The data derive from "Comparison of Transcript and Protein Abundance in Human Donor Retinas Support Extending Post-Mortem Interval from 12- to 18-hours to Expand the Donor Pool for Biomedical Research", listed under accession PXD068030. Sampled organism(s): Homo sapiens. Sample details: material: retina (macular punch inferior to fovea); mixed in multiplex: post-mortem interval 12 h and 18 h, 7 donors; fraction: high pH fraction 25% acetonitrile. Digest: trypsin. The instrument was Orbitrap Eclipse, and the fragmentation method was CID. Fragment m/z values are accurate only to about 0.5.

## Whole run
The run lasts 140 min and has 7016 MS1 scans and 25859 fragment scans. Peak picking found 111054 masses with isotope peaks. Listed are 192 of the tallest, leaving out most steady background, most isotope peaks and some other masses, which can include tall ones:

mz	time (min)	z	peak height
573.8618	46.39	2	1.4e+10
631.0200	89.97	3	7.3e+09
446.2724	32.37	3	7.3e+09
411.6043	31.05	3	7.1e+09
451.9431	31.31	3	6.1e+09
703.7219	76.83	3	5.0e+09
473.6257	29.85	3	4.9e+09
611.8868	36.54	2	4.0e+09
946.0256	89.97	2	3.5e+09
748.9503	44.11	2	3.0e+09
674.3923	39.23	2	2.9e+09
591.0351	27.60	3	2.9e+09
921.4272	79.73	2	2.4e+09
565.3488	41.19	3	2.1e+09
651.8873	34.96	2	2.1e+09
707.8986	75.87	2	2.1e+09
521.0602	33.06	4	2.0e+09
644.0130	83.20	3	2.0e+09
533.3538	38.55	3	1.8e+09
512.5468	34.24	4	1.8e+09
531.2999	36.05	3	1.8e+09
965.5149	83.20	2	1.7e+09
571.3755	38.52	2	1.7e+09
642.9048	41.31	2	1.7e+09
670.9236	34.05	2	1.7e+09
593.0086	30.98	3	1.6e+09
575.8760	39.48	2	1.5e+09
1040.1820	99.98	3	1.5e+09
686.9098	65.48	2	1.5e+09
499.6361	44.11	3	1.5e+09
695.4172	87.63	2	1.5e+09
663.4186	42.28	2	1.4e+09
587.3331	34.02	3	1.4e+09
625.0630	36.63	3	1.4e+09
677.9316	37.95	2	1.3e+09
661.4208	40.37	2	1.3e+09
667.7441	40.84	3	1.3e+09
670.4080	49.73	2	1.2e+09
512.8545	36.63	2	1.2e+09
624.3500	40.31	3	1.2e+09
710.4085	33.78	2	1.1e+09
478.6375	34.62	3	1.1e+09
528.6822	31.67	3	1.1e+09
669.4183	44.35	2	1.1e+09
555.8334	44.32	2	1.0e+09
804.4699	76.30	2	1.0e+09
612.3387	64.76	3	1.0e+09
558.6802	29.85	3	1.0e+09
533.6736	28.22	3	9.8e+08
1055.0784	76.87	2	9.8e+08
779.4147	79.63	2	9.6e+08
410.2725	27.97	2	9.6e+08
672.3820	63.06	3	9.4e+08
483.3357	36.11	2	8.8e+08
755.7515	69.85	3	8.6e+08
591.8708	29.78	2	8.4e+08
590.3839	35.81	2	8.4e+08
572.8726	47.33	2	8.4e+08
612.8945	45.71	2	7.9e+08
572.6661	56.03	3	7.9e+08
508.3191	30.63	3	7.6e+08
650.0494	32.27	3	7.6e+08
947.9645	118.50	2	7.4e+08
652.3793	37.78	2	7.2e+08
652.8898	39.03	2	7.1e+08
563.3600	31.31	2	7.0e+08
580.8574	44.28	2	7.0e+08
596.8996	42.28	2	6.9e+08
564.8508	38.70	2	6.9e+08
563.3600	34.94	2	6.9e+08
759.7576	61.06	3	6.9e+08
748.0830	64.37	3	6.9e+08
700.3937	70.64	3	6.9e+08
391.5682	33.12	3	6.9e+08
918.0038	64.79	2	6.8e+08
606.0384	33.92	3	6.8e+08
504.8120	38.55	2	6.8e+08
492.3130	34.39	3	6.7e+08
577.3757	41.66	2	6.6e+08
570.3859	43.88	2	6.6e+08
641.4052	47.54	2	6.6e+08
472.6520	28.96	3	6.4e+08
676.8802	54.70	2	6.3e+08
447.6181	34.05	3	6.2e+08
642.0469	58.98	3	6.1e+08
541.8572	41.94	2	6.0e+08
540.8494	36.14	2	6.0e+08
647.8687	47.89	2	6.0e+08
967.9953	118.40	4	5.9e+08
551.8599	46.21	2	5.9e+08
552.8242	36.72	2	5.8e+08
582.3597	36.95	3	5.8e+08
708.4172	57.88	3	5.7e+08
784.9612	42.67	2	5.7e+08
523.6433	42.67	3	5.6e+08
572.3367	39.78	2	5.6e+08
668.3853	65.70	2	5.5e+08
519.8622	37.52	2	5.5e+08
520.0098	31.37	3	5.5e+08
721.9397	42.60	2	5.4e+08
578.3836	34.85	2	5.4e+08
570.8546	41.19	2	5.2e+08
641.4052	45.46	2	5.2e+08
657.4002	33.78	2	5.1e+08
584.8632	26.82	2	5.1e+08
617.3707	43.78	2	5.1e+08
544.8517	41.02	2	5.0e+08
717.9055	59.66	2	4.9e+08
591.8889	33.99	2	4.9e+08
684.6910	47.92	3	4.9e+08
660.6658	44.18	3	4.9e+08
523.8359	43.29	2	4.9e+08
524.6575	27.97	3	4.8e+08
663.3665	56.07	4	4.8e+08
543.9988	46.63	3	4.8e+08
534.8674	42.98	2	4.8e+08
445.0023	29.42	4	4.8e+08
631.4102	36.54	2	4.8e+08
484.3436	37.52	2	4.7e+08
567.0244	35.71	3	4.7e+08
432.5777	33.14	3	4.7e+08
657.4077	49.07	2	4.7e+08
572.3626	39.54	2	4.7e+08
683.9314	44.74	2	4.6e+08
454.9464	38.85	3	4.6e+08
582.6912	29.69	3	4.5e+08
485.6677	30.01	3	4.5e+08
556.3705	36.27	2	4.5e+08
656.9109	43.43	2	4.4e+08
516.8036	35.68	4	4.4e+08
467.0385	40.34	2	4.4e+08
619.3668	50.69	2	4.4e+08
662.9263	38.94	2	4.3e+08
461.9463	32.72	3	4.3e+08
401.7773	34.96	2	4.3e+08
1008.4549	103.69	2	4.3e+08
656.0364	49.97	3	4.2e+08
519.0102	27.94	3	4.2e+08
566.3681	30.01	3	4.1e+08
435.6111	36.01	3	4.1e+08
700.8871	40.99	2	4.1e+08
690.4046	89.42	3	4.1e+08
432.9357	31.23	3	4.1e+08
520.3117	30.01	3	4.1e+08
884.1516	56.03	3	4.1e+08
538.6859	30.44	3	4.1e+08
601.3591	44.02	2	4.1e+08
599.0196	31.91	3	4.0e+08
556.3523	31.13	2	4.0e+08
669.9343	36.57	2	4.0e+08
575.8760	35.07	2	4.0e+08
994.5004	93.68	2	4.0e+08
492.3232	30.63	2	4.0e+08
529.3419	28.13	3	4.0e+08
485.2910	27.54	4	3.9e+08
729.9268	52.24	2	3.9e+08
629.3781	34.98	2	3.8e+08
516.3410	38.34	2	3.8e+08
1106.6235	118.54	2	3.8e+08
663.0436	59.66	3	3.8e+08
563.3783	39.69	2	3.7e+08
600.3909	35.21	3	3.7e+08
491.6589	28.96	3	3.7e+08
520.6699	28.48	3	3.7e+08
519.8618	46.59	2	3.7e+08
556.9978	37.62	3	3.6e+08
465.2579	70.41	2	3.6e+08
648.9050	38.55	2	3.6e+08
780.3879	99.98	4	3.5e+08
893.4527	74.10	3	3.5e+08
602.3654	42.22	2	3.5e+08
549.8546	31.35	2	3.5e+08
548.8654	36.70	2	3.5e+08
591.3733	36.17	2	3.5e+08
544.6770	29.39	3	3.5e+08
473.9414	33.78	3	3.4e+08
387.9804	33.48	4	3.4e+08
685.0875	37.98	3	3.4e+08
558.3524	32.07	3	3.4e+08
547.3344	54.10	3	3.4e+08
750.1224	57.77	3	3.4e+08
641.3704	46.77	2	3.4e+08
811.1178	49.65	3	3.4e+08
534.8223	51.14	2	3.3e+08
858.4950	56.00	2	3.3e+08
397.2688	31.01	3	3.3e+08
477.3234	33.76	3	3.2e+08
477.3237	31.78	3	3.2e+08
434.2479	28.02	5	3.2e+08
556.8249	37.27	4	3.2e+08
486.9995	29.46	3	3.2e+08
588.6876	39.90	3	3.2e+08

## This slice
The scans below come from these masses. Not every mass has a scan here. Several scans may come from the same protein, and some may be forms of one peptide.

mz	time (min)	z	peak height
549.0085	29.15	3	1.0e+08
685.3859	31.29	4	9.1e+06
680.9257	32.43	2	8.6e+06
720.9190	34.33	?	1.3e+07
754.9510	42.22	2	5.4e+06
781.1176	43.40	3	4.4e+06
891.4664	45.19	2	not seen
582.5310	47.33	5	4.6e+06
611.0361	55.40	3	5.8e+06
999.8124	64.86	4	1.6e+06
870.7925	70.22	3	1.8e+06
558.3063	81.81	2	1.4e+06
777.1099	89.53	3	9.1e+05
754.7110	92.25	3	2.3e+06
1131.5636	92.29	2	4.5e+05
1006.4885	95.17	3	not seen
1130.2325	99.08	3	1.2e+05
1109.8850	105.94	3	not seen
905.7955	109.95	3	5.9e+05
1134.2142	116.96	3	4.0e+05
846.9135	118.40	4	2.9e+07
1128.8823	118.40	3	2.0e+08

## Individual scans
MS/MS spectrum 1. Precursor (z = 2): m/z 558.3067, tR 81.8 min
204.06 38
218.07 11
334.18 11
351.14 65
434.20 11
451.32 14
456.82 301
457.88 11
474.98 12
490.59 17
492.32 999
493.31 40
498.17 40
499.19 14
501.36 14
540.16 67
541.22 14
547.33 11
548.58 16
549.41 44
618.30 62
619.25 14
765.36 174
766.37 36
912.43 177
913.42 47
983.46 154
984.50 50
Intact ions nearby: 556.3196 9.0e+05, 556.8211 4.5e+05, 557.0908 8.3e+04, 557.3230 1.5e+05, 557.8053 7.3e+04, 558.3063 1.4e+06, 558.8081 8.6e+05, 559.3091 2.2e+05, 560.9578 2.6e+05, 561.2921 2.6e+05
Marked peaks:
y2	204.06
y3	351.14
y4	498.17
b1	434.20
b3	618.30
b4	765.36
b5	912.43
b6	983.46
parent-18^2	549.41
y4 isotope	499.19
b3 isotope	619.25
b4 isotope	766.37
b5 isotope	913.42
b6 isotope	984.50
Ranking:
1) (+304.21)-ELAFFAN (0.99)
Source protein: Isocitrate dehydrogenase [NADP] cytoplasmic (IDH1, O75874)

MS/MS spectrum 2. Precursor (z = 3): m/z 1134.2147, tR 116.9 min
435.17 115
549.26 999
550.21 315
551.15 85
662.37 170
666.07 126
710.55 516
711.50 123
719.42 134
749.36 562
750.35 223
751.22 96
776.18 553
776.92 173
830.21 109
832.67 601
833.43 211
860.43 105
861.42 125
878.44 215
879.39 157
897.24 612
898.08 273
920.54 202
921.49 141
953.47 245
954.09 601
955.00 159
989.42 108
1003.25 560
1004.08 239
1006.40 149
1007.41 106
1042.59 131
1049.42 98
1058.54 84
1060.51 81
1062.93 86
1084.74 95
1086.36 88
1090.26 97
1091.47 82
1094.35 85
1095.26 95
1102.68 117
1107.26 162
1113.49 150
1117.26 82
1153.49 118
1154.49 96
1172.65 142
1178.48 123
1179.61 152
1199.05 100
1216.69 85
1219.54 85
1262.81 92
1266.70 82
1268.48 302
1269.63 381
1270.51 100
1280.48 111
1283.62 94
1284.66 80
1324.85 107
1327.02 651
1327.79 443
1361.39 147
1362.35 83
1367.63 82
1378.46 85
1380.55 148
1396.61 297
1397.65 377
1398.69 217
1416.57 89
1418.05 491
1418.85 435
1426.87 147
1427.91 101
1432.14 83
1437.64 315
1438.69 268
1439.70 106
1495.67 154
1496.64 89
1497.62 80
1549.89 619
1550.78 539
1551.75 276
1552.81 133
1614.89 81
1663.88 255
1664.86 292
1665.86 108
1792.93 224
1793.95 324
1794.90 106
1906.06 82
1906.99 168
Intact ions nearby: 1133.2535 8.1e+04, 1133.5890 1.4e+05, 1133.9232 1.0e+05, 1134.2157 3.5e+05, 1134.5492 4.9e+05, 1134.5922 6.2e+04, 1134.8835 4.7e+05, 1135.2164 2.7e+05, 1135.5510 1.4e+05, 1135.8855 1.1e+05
Marked peaks:
y3	435.17
y4	549.26
y5	662.37
y6	749.36
y7	878.44
y8	1006.40
y9	1153.49
y10	1268.48
y11	1396.61
y12	1495.67
b5	920.54
b7	1178.48
b10	1437.64
b12	1663.88
b12^2	832.67
b13	1792.93
b13^2	897.24
b14	1906.06
b14^2	953.47
b15^2	1003.25
b20^2	1327.02
b22^2	1426.87
y7-17	861.42
y8-17	989.42
b21-18^2	1361.39
y7-18 or y14-18^2	860.43
y4 isotope	550.21
y6 isotope	750.35
b5 isotope	921.49
y8 isotope	1007.41
y9 isotope	1154.49
b10 isotope	1438.69
y12 isotope	1496.64
b12 isotope	1664.86
Ranking:
1) (+304.21)-DLC(+57.02)QVEESTALLELVQDM(+15.99)QESINMER (0.99)
Source protein: Rod cGMP-specific 3',5'-cyclic phosphodiesterase subunit beta (PDE6B, P35913)

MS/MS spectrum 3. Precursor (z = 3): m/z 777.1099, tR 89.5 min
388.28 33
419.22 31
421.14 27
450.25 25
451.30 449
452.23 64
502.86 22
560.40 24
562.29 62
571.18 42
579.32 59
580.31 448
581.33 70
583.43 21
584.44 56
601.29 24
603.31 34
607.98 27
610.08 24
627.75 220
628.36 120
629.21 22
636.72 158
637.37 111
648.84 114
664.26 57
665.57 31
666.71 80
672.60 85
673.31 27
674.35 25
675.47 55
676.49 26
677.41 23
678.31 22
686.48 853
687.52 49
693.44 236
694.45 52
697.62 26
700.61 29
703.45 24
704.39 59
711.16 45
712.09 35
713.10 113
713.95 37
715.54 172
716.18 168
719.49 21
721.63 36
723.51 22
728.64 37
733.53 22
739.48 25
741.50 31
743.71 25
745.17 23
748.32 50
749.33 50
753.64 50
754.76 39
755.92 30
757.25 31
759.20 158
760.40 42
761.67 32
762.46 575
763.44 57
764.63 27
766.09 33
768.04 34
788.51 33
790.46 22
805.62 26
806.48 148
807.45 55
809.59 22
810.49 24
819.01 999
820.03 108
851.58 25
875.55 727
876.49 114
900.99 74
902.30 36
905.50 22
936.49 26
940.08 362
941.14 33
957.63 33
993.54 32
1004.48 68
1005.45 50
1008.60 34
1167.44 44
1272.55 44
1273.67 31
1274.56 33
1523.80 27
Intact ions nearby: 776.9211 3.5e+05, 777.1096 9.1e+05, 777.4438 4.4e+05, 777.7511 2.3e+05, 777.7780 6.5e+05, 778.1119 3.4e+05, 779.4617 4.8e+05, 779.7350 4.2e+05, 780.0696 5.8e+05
Marked peaks:
y1	451.30
y2	580.31
y3	693.44
y4	806.48
y5	905.50
b5	790.46
b7	1004.48
b9^2	648.84
b10^2	713.10
b11	1523.80
b11^2	762.46
b12^2	819.01
b13^2	875.55
b14^2	940.08
y2-18	562.29
y4-18	788.51
y1 isotope	452.23
y2 isotope	581.33
y3 isotope	694.45
y4 isotope	807.45
b7 isotope	1005.45
Ranking:
1) (+304.21)-ADIDATLYEQVILEK(+304.21) (0.90)
Source protein: Anoctamin-10 (ANO10, Q9NW15)

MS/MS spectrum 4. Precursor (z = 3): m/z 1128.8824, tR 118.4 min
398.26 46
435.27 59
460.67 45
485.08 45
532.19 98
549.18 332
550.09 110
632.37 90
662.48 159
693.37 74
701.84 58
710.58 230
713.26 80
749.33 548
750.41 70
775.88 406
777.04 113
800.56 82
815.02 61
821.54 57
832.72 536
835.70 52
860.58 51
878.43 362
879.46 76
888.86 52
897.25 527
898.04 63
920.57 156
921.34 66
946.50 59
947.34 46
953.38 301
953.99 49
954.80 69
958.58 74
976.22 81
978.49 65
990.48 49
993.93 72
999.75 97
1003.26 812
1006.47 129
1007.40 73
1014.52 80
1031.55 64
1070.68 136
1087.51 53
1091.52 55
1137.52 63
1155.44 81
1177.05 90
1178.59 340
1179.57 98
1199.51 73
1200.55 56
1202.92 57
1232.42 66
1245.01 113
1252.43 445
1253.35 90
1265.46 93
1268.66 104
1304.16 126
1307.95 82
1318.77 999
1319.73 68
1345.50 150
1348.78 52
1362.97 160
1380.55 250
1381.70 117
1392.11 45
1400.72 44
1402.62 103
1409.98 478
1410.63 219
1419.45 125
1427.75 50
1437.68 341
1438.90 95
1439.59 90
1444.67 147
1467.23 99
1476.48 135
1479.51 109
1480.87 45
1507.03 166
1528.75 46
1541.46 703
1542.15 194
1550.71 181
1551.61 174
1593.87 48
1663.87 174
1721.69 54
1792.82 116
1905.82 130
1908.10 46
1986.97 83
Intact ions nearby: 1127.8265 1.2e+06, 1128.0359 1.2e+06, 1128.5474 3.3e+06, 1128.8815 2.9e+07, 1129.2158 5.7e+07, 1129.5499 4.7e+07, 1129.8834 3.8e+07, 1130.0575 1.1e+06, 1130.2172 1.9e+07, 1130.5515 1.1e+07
Against scan 2, this peptide measures about 16.00 Da lighter. The peaks in common include scan 2's b14^2, b15^2, y3, y4, y5, y6, y7 and y8. Moved by the same mass, divided by the ion's charge: scan 2's b20^2 to 1318.77, y9 to 1137.52, y10 to 1252.43, y11 to 1380.55, y12 to 1479.51.
Marked peaks:
y3	435.27
y4	549.18
y5	662.48
y6	749.33
y7	878.43
y8	1006.47
y9	1137.52
y10	1252.43
y11	1380.55
y12	1479.51
y14	1721.69
b3	693.37
b4	821.54
b5	920.57
b7	1178.59
b8	1265.46
b10	1437.68
b11	1550.71
b11^2	775.88
b12	1663.87
b12^2	832.72
b13	1792.82
b13^2	897.25
b14^2	953.38
b15^2	1003.26
b20^2	1318.77
b24^2	1541.46
y4-17	532.19
b6-18	1031.55
b22-18^2	1409.98
y4 isotope	550.09
y6 isotope	750.41
y7 isotope	879.46
y8 isotope	1007.40
b7 isotope	1179.57
y10 isotope	1253.35
y11 isotope	1381.70
b11 isotope	1551.61
Ranking:
1) (+304.21)-DLC(+57.02)QVEESTALLELVQDMQESINMER (0.99)
Source protein: Rod cGMP-specific 3',5'-cyclic phosphodiesterase subunit beta (PDE6B, P35913)

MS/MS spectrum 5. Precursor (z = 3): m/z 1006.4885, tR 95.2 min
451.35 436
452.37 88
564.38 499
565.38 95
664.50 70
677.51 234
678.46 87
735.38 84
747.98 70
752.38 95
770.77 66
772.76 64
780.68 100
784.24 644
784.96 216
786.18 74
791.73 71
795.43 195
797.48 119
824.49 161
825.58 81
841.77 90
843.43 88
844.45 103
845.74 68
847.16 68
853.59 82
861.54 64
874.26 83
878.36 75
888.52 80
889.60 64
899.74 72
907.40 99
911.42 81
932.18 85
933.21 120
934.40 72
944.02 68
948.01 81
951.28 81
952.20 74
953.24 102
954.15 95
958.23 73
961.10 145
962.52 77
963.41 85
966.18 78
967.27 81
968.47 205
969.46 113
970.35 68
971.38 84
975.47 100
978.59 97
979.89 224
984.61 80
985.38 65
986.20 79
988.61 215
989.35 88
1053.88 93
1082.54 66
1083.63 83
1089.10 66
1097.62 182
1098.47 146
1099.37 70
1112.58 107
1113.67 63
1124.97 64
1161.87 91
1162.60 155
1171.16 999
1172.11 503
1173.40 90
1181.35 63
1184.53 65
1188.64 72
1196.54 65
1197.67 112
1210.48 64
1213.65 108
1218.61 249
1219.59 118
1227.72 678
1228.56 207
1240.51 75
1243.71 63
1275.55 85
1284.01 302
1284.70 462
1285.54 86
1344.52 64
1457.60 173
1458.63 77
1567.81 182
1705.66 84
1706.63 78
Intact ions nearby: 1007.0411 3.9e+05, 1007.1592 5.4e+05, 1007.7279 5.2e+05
Marked peaks:
y1	451.35
y2	564.38
y3	677.51
y4	824.49
y6	1112.58
y12^2	911.42
y13^2	968.47
y17^2	1197.67
b7	1082.54
b9	1344.52
b10	1457.60
b12	1705.66
b12^2	853.59
b14^2	953.24
b16^2	1097.62
b17^2	1171.16
b18^2	1227.72
b19^2	1284.01
y17-18^2	1188.64
b12-18^2	844.45
b18-18^2	1218.61
y1 isotope	452.37
y2 isotope	565.38
y3 isotope	678.46
y4 isotope	825.58
y6 isotope	1113.67
b10 isotope	1458.63
b12 isotope	1706.63
Ranking:
1) (+304.21)-GFDDNNDDFLTM(+15.99)AEC(+57.02)QFIIK(+304.21) (0.90)
Source protein: Anoctamin-10 (ANO10, Q9NW15)

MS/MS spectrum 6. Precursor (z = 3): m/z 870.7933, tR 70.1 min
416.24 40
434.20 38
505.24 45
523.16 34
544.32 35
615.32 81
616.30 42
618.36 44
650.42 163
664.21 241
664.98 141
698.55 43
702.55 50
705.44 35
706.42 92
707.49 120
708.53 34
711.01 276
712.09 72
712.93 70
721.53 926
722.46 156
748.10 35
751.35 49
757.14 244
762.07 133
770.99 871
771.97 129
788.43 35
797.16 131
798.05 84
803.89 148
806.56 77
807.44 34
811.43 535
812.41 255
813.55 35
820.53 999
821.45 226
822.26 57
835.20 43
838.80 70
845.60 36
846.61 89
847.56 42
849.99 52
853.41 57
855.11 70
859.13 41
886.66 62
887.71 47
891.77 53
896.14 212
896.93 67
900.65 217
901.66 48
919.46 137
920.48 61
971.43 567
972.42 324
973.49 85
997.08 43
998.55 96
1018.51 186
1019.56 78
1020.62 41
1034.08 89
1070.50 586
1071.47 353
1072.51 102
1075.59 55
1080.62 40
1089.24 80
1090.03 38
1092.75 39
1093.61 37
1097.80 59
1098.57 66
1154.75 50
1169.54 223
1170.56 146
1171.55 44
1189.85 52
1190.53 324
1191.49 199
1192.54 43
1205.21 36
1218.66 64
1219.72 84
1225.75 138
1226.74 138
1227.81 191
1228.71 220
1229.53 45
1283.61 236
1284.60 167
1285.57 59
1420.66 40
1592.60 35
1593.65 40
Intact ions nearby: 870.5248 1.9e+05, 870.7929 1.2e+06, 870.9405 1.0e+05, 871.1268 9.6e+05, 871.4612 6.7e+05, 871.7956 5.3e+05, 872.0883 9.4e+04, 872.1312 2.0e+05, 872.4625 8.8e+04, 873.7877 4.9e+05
Marked peaks:
y4	416.24
y5	544.32
y6	615.32
y8	811.43
y9	971.43
y10	1070.50
y11	1169.54
y12	1283.61
y13	1420.66
y13^2	711.01
y15^2	797.16
y16^2	846.61
y17^2	896.14
y19^2	997.08
b1	434.20
b2	505.24
b3	618.36
b4	705.44
b6	919.46
b7	1018.51
b8	1075.59
b9	1190.53
b10^2	664.21
b11^2	721.53
b12^2	770.99
b13^2	820.53
b14^2	900.65
b16^2	998.55
b17^2	1034.08
b19^2	1154.75
b21^2	1218.66
b12-18^2	762.07
y21^2 or b18-18^2	1089.24
y6 isotope	616.30
y8 isotope	812.41
b6 isotope	920.48
y9 isotope	972.42
b7 isotope	1019.56
y10 isotope	1071.47
y11 isotope	1170.56
b9 isotope	1191.49
y12 isotope	1284.60
Ranking:
1) (+304.21)-EALSDVVGDHNVVC(+57.02)PVAQLAGR (0.99)
Source protein: Acetylcholinesterase (ACHE, P22303)

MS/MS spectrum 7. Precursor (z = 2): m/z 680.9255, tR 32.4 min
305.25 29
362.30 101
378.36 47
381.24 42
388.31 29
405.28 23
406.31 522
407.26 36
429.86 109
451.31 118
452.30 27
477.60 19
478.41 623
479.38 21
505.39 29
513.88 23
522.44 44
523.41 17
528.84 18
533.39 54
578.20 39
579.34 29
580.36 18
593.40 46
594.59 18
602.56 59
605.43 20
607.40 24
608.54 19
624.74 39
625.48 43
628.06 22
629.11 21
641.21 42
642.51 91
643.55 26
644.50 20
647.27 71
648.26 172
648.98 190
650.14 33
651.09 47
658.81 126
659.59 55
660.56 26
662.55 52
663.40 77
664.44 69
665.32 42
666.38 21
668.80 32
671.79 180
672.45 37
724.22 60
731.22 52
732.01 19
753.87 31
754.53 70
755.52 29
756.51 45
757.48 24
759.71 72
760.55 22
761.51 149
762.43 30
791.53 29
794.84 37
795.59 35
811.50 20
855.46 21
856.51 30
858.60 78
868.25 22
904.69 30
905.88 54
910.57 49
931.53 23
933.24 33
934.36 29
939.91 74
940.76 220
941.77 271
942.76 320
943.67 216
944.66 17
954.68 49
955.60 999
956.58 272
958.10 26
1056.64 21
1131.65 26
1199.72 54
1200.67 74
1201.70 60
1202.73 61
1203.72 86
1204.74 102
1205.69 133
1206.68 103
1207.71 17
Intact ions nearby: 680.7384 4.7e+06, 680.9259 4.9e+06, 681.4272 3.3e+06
Marked peaks:
y1	451.31
y3	607.40
y5	761.51
y6	858.60
y6^2	429.86
y7	955.60
y7^2	478.41
b1	406.31
b5	754.53
b6	811.50
b7	910.57
y2-17	533.39
a1	378.36
parent-18^2	671.79
b1 isotope	407.26
y1 isotope	452.30
b5 isotope	755.52
y5 isotope	762.43
y7 isotope	956.58
Ranking:
1) (+304.21)-TPPPGGVK(+304.21) (0.90)
Source protein: Secretory carrier-associated membrane protein 1 (SCAMP1, O15126)

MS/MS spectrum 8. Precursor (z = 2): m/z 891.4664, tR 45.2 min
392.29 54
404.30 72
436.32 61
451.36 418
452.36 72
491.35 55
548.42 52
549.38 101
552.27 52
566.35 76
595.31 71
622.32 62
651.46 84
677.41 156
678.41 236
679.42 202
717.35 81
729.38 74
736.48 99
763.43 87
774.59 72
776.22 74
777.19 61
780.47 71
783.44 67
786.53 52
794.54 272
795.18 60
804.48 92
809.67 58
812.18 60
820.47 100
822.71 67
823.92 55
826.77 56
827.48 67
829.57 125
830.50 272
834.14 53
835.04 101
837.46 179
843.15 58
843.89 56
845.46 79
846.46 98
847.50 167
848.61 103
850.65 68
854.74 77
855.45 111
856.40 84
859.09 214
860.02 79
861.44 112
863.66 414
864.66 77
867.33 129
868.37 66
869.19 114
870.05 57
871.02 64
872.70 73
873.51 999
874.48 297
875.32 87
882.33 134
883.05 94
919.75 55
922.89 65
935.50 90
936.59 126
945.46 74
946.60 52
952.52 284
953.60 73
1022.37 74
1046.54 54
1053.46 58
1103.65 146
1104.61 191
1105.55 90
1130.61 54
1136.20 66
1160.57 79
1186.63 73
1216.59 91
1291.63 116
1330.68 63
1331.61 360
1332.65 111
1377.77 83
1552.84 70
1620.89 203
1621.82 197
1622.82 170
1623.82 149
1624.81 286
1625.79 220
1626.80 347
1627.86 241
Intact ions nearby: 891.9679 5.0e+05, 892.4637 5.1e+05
Marked peaks:
y1	451.36
y2	566.35
y3	729.38
y4	830.50
y5	945.46
y6	1046.54
y7	1160.57
y8	1291.63
b1	392.29
b2	491.35
b3	622.32
b4	736.48
b5	837.46
b6	952.52
b7	1053.46
b8	1216.59
b9	1331.61
y2-18	548.42
y2-17	549.38
b5-17	820.47
b6-17	935.50
parent-18^2	882.33
y1 isotope	452.36
y5 isotope	946.60
b6 isotope	953.60
b9 isotope	1332.65
Ranking:
1) (+304.21)-SVMNTDTYDK(+304.21) (0.99)
Source protein: Rod cGMP-specific 3',5'-cyclic phosphodiesterase subunit beta (PDE6B, P35913)

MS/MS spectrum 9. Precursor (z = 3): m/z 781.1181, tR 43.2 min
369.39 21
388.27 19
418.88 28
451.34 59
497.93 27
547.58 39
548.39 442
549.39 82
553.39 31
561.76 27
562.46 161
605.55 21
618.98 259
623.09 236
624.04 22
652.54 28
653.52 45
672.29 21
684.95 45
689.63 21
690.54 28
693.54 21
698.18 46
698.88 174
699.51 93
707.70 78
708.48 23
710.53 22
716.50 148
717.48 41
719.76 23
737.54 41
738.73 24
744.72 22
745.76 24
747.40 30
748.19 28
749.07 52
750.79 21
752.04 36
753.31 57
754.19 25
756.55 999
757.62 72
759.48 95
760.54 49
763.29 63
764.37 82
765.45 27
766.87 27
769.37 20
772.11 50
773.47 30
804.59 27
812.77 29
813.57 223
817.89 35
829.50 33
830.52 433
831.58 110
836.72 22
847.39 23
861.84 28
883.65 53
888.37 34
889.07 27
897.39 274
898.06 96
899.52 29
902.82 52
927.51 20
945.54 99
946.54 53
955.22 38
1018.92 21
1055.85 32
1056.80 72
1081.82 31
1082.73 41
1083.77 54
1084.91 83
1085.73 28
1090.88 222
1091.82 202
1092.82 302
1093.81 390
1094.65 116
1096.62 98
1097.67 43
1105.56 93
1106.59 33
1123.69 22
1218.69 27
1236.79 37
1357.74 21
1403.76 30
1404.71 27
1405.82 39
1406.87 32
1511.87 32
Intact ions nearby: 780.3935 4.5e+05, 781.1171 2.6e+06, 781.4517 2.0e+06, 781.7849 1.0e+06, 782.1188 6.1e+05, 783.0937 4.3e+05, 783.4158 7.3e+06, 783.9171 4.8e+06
Marked peaks:
y1	451.34
y2	548.39
y4	716.50
y5	773.47
y6	830.52
y7	945.54
y8	1105.56
y9	1218.69
b1	737.54
b2	836.72
b5	1123.69
b5^2	562.46
b6	1236.79
b6^2	618.98
b7^2	698.88
b8	1511.87
b8^2	756.55
b10^2	813.57
b12^2	897.39
y2 isotope	549.39
y4 isotope	717.48
b1 isotope	738.73
y6 isotope	831.58
y7 isotope	946.54
y8 isotope	1106.59
Ranking:
1) (+304.21)-K(+304.21)VGTEIC(+57.02)N(+0.98)GGPAPK(+304.21) (0.99)
Source protein: Rod cGMP-specific 3',5'-cyclic phosphodiesterase subunit beta (PDE6B, P35913)

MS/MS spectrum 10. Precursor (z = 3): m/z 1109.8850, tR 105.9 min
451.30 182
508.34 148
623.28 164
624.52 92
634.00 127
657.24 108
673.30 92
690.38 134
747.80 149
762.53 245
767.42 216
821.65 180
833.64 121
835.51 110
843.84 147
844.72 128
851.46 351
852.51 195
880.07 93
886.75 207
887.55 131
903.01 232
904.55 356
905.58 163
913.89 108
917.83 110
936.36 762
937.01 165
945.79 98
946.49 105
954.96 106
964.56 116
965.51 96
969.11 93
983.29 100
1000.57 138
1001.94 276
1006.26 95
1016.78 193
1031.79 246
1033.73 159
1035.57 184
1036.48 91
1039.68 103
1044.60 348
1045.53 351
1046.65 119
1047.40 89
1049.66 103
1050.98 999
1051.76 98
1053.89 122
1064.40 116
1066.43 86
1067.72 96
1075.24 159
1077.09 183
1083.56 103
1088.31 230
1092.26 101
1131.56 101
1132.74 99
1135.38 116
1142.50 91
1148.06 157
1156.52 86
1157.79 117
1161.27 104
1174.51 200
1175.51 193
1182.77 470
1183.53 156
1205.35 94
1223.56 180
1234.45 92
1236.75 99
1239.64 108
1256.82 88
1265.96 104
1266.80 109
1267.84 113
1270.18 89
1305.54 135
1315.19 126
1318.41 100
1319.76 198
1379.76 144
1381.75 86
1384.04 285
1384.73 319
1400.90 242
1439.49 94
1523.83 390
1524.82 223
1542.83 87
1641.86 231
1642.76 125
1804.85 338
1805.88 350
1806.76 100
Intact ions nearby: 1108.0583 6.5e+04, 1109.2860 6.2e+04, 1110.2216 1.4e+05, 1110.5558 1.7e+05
Marked peaks:
y1	451.30
y2	508.34
y3	623.28
y5	851.46
y6	964.56
y7	1035.57
y11	1523.83
y11^2	762.53
y13^2	917.83
y15^2	1031.79
y16^2	1088.31
y17^2	1131.56
b4	767.42
b10	1379.76
b12	1641.86
b12^2	821.65
b13	1804.85
b13^2	903.01
b23^2	1439.49
y8 or b18^2	1182.77
y5 isotope	852.51
y7 isotope	1036.48
y11 isotope	1524.82
b12 isotope	1642.76
b13 isotope	1805.88
Ranking:
1) (+304.21)-LM(+15.99)SDPDSSIIDFYPEDFAIDLN(+0.98)GK(+304.21) (0.95)
Source protein: 5'-3' exoribonuclease 2 (XRN2, Q9H0D6)

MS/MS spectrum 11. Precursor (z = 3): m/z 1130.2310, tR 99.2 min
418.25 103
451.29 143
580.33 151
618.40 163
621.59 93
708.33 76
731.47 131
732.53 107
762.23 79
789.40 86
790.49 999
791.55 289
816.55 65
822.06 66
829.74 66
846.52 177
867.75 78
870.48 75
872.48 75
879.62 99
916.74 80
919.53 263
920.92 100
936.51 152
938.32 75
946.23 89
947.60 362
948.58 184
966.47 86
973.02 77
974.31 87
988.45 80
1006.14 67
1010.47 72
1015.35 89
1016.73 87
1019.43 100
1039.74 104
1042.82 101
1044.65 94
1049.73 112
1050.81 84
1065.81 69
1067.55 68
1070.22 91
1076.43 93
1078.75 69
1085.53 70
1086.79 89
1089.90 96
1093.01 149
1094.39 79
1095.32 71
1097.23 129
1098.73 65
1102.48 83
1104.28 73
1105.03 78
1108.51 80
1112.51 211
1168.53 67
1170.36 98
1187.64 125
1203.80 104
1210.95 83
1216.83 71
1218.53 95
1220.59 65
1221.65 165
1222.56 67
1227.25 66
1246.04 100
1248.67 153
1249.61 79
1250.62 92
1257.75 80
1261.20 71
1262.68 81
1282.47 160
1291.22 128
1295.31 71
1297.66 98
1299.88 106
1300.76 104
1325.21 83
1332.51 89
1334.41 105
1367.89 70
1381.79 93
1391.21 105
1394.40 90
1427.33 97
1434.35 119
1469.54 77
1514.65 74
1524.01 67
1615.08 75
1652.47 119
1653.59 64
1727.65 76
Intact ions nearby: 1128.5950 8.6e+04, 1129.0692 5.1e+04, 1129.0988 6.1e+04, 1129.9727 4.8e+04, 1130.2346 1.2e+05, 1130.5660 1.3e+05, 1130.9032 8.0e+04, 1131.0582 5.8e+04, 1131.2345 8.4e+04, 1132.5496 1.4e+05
Marked peaks:
y1	451.29
y2	580.33
y4	790.49
y5	919.53
y11	1727.65
y12^2	920.92
y18^2	1221.65
b1	418.25
b3	618.40
b4	731.47
b5	846.52
b6	947.60
b7	1044.65
b9	1248.67
b14-18^2	879.62
b15-18^2	936.51
b20-18^2	1291.22
y4 isotope	791.55
b6 isotope	948.58
b9 isotope	1249.61
Ranking:
1) (+304.21)-LTVIDTPGFGDQINNENC(+47.98)WEPIEK(+304.21) (0.80)
2) anything else (0.20)
Source protein: Neuronal-specific septin-3 (SEPTIN3, Q9UH03), if the peptide is right

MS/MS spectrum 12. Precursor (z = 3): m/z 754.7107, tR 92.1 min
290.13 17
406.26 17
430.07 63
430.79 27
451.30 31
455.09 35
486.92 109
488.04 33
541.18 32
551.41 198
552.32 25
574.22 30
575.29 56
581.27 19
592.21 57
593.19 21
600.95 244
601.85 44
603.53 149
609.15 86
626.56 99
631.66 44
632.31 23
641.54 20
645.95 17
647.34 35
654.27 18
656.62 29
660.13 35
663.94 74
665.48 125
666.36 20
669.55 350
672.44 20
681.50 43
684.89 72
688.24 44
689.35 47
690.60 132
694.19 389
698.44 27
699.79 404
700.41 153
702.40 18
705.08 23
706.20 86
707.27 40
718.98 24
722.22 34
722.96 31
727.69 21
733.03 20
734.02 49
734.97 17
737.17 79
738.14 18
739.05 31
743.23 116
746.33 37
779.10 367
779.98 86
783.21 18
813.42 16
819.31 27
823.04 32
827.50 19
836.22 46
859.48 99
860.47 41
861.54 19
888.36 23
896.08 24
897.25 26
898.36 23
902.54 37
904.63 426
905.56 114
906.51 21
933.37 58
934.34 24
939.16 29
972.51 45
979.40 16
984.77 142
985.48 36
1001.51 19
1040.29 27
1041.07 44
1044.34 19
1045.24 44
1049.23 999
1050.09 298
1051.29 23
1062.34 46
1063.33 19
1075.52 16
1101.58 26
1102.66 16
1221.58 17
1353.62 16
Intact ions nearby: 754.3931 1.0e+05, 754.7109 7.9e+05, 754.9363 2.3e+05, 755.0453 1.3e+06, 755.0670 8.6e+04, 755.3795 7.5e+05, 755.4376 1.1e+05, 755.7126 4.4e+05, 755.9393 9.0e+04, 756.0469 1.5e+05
Marked peaks:
y3	455.09
y4	592.21
y5	706.20
y6	819.31
y7	933.37
y8	1062.34
b3	689.35
b4	746.33
b5	859.48
b6	972.51
b6^2	486.92
b7	1101.58
b7^2	551.41
b8^2	600.95
b9^2	665.48
b11^2	779.10
b13^2	904.63
b14^2	984.77
b15^2	1049.23
y4-18	574.22
y5-18	688.24
y4 isotope	593.19
y5 isotope	707.27
b5 isotope	860.47
y7 isotope	934.34
y8 isotope	1063.33
b7 isotope	1102.66
Ranking:
1) (+304.21)-TPWGIIEVENLNHC(+57.02)EF (0.99)
Source protein: Neuronal-specific septin-3 (SEPTIN3, Q9UH03)

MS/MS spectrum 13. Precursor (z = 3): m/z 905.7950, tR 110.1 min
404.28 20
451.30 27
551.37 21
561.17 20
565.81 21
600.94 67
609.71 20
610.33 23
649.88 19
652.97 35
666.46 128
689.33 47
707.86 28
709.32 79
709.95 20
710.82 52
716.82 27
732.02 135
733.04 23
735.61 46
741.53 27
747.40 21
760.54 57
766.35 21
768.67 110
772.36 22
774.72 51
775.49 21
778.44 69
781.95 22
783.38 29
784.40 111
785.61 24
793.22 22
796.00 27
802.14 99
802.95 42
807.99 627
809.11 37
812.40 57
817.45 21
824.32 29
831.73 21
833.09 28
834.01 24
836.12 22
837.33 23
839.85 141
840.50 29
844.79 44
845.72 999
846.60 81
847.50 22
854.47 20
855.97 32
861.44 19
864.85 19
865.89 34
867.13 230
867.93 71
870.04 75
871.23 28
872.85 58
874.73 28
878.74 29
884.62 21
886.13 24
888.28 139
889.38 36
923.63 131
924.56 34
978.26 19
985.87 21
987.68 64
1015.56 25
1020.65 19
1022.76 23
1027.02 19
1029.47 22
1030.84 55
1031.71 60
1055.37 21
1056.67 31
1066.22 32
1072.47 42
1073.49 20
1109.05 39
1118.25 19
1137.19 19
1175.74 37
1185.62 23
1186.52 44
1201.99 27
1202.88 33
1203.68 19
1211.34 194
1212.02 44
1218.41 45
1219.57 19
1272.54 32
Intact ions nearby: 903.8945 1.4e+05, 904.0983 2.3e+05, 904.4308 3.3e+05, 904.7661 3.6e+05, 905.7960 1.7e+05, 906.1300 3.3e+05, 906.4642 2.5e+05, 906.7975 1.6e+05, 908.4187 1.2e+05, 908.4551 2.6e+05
Marked peaks:
b1	404.28
b10^2	666.46
b11^2	732.02
b14^2	867.13
b15^2	923.63
b21^2	1211.34
b22^3	845.72
b21^3 or b13-18^2	807.99
Ranking:
1) (+304.21)-VSPETVDSVIMGNVLQSSSDAIY (0.60)
2) anything else (0.40)
Source protein: 3-ketoacyl-CoA thiolase, mitochondrial (ACAA2, P42765), if the peptide is right

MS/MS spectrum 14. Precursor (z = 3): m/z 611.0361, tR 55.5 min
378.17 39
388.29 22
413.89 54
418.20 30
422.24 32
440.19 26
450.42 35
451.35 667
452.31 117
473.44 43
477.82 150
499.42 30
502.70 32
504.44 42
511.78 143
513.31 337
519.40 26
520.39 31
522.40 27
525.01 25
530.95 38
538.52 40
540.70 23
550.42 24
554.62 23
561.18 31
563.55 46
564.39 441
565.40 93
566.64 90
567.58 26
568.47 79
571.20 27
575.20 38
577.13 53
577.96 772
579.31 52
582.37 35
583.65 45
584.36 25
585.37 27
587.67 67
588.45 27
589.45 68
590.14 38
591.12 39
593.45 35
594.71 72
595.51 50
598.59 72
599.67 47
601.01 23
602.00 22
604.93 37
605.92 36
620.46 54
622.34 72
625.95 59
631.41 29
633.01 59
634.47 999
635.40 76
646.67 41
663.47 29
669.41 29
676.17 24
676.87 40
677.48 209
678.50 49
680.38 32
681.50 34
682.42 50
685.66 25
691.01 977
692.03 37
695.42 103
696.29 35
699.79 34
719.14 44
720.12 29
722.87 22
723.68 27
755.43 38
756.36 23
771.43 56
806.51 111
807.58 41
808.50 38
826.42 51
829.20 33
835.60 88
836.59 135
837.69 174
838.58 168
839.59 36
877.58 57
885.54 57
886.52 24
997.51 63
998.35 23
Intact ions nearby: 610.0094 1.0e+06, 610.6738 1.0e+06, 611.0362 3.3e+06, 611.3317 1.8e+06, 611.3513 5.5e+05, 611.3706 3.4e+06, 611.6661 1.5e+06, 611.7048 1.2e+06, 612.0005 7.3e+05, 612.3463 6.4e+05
Marked peaks:
y1	451.35
y2	564.39
y3	677.48
y4	806.51
y5	877.58
b4	755.43
b5	826.42
b6^2	477.82
b7^2	513.31
b8^2	577.96
b9^2	634.47
b10^2	691.01
y1 isotope	452.31
y2 isotope	565.40
y3 isotope	678.50
b4 isotope	756.36
y4 isotope	807.58
Ranking:
1) (+304.21)-EHALAQAELLK(+304.21) (0.99)
Source protein: Secretory carrier-associated membrane protein 1 (SCAMP1, O15126)

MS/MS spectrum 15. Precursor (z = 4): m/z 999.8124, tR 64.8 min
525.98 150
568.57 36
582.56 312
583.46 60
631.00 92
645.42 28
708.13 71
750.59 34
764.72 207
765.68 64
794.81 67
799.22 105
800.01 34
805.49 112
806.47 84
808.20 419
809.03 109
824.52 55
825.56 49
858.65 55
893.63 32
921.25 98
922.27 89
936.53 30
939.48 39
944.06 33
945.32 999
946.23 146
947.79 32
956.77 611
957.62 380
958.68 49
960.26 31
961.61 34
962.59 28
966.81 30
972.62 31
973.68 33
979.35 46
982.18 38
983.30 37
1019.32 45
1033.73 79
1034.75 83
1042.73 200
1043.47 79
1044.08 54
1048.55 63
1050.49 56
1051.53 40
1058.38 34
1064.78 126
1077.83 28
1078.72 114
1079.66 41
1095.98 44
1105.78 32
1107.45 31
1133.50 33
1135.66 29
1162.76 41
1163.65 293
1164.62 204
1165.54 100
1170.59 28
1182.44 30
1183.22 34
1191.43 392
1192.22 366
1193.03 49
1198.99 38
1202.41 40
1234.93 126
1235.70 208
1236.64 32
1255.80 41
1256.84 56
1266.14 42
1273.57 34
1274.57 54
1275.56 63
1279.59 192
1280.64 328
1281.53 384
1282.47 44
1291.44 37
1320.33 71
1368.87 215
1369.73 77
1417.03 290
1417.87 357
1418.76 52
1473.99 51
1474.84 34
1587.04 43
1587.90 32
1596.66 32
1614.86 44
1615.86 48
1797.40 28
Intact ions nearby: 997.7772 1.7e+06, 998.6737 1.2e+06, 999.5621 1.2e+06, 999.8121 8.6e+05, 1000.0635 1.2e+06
Marked peaks:
y5	805.49
y8	1048.55
y22^2	1234.93
y23^2	1291.44
y26^2	1417.03
y26^3	945.32
b2	824.52
b4^2	525.98
b5	1163.65
b5^2	582.56
b6^2	631.00
b9^2	764.72
b12^2	921.25
a3	893.63
b10-18^2 or y13-18^2	799.22
b10^2 or y13^2	808.20
y16^2 or b13^2	956.77
y18^2 or b15^2	1042.73
b18^2 or y21^2	1191.43
b5 isotope	1164.62
Ranking:
1) (+304.21)-SK(+304.21)PELPPGLSPEATAPVTPSRPEGGEPGLSK(+304.21) via the M+1 peak (0.85)
2) anything else (0.15)
Source protein: Partner of Y14 and mago (PYM1, Q9BRP8)

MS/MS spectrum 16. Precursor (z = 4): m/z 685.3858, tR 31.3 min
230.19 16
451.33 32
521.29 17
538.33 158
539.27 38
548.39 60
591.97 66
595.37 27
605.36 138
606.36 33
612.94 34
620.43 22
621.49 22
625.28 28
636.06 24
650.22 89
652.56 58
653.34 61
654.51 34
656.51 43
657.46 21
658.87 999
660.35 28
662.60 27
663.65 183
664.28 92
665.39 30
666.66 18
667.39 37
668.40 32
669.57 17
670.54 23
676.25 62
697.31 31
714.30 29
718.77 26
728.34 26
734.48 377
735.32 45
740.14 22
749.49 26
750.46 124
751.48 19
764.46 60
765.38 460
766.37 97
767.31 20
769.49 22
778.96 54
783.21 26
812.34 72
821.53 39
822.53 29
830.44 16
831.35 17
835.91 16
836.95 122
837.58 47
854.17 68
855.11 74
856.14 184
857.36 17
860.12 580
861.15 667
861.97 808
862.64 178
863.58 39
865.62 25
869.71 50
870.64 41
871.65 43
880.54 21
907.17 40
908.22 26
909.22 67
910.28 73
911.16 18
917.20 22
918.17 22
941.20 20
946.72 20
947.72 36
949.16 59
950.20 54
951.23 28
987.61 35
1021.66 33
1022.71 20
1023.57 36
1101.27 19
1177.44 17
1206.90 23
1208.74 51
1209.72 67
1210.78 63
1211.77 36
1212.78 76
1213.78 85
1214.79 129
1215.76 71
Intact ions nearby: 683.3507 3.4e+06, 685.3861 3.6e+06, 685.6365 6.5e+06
Marked peaks: nothing assigned
Ranking: no confident match

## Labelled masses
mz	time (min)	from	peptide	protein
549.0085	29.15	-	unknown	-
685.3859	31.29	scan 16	unknown	-
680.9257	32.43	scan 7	(+304.21)-TPPPGGVK(+304.21)	SCAMP1
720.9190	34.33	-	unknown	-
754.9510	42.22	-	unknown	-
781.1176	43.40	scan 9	(+304.21)-K(+304.21)VGTEIC(+57.02)N(+0.98)GGPAPK(+304.21)	PDE6B
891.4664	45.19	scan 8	(+304.21)-SVMNTDTYDK(+304.21)	PDE6B
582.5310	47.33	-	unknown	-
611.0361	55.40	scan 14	(+304.21)-EHALAQAELLK(+304.21)	SCAMP1
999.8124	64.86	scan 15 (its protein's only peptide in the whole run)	(+304.21)-SK(+304.21)PELPPGLSPEATAPVTPSRPEGGEPGLSK(+304.21) via the M+1 peak	PYM1 (rests on one peptide)
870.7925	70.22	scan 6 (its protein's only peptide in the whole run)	(+304.21)-EALSDVVGDHNVVC(+57.02)PVAQLAGR	ACHE (rests on one peptide)
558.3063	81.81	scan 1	(+304.21)-ELAFFAN	IDH1
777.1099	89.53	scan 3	(+304.21)-ADIDATLYEQVILEK(+304.21)	ANO10
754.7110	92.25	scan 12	(+304.21)-TPWGIIEVENLNHC(+57.02)EF	SEPTIN3
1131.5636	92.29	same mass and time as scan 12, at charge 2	(+304.21)-TPWGIIEVENLNHC(+57.02)EF	SEPTIN3
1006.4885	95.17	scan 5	(+304.21)-GFDDNNDDFLTM(+15.99)AEC(+57.02)QFIIK(+304.21)	ANO10
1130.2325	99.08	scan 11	(+304.21)-LTVIDTPGFGDQINNENC(+47.98)WEPIEK(+304.21) (uncertain)	SEPTIN3, if the peptide is right
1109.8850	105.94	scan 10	(+304.21)-LM(+15.99)SDPDSSIIDFYPEDFAIDLN(+0.98)GK(+304.21)	XRN2
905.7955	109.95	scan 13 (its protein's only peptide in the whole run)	(+304.21)-VSPETVDSVIMGNVLQSSSDAIY (uncertain)	ACAA2, if the peptide is right (rests on one peptide)
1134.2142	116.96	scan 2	(+304.21)-DLC(+57.02)QVEESTALLELVQDM(+15.99)QESINMER	PDE6B
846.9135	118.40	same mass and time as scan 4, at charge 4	(+304.21)-DLC(+57.02)QVEESTALLELVQDMQESINMER	PDE6B
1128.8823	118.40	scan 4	(+304.21)-DLC(+57.02)QVEESTALLELVQDMQESINMER	PDE6B

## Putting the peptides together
- Scans 2, 4, 8 and 9: 3 peptides of Rod cGMP-specific 3',5'-cyclic phosphodiesterase subunit beta (PDE6B, P35913). These scans cover residues 49-74, 428-437 and 834-847 of its 854 residues.
- Scans 3 and 5: 2 peptides of Anoctamin-10 (ANO10, Q9NW15). These scans cover residues 110-129 and 472-486 of its 660 residues.
- Scans 7 and 14: 2 peptides of Secretory carrier-associated membrane protein 1 (SCAMP1, O15126). These scans cover residues 45-52 and 79-89 of its 338 residues.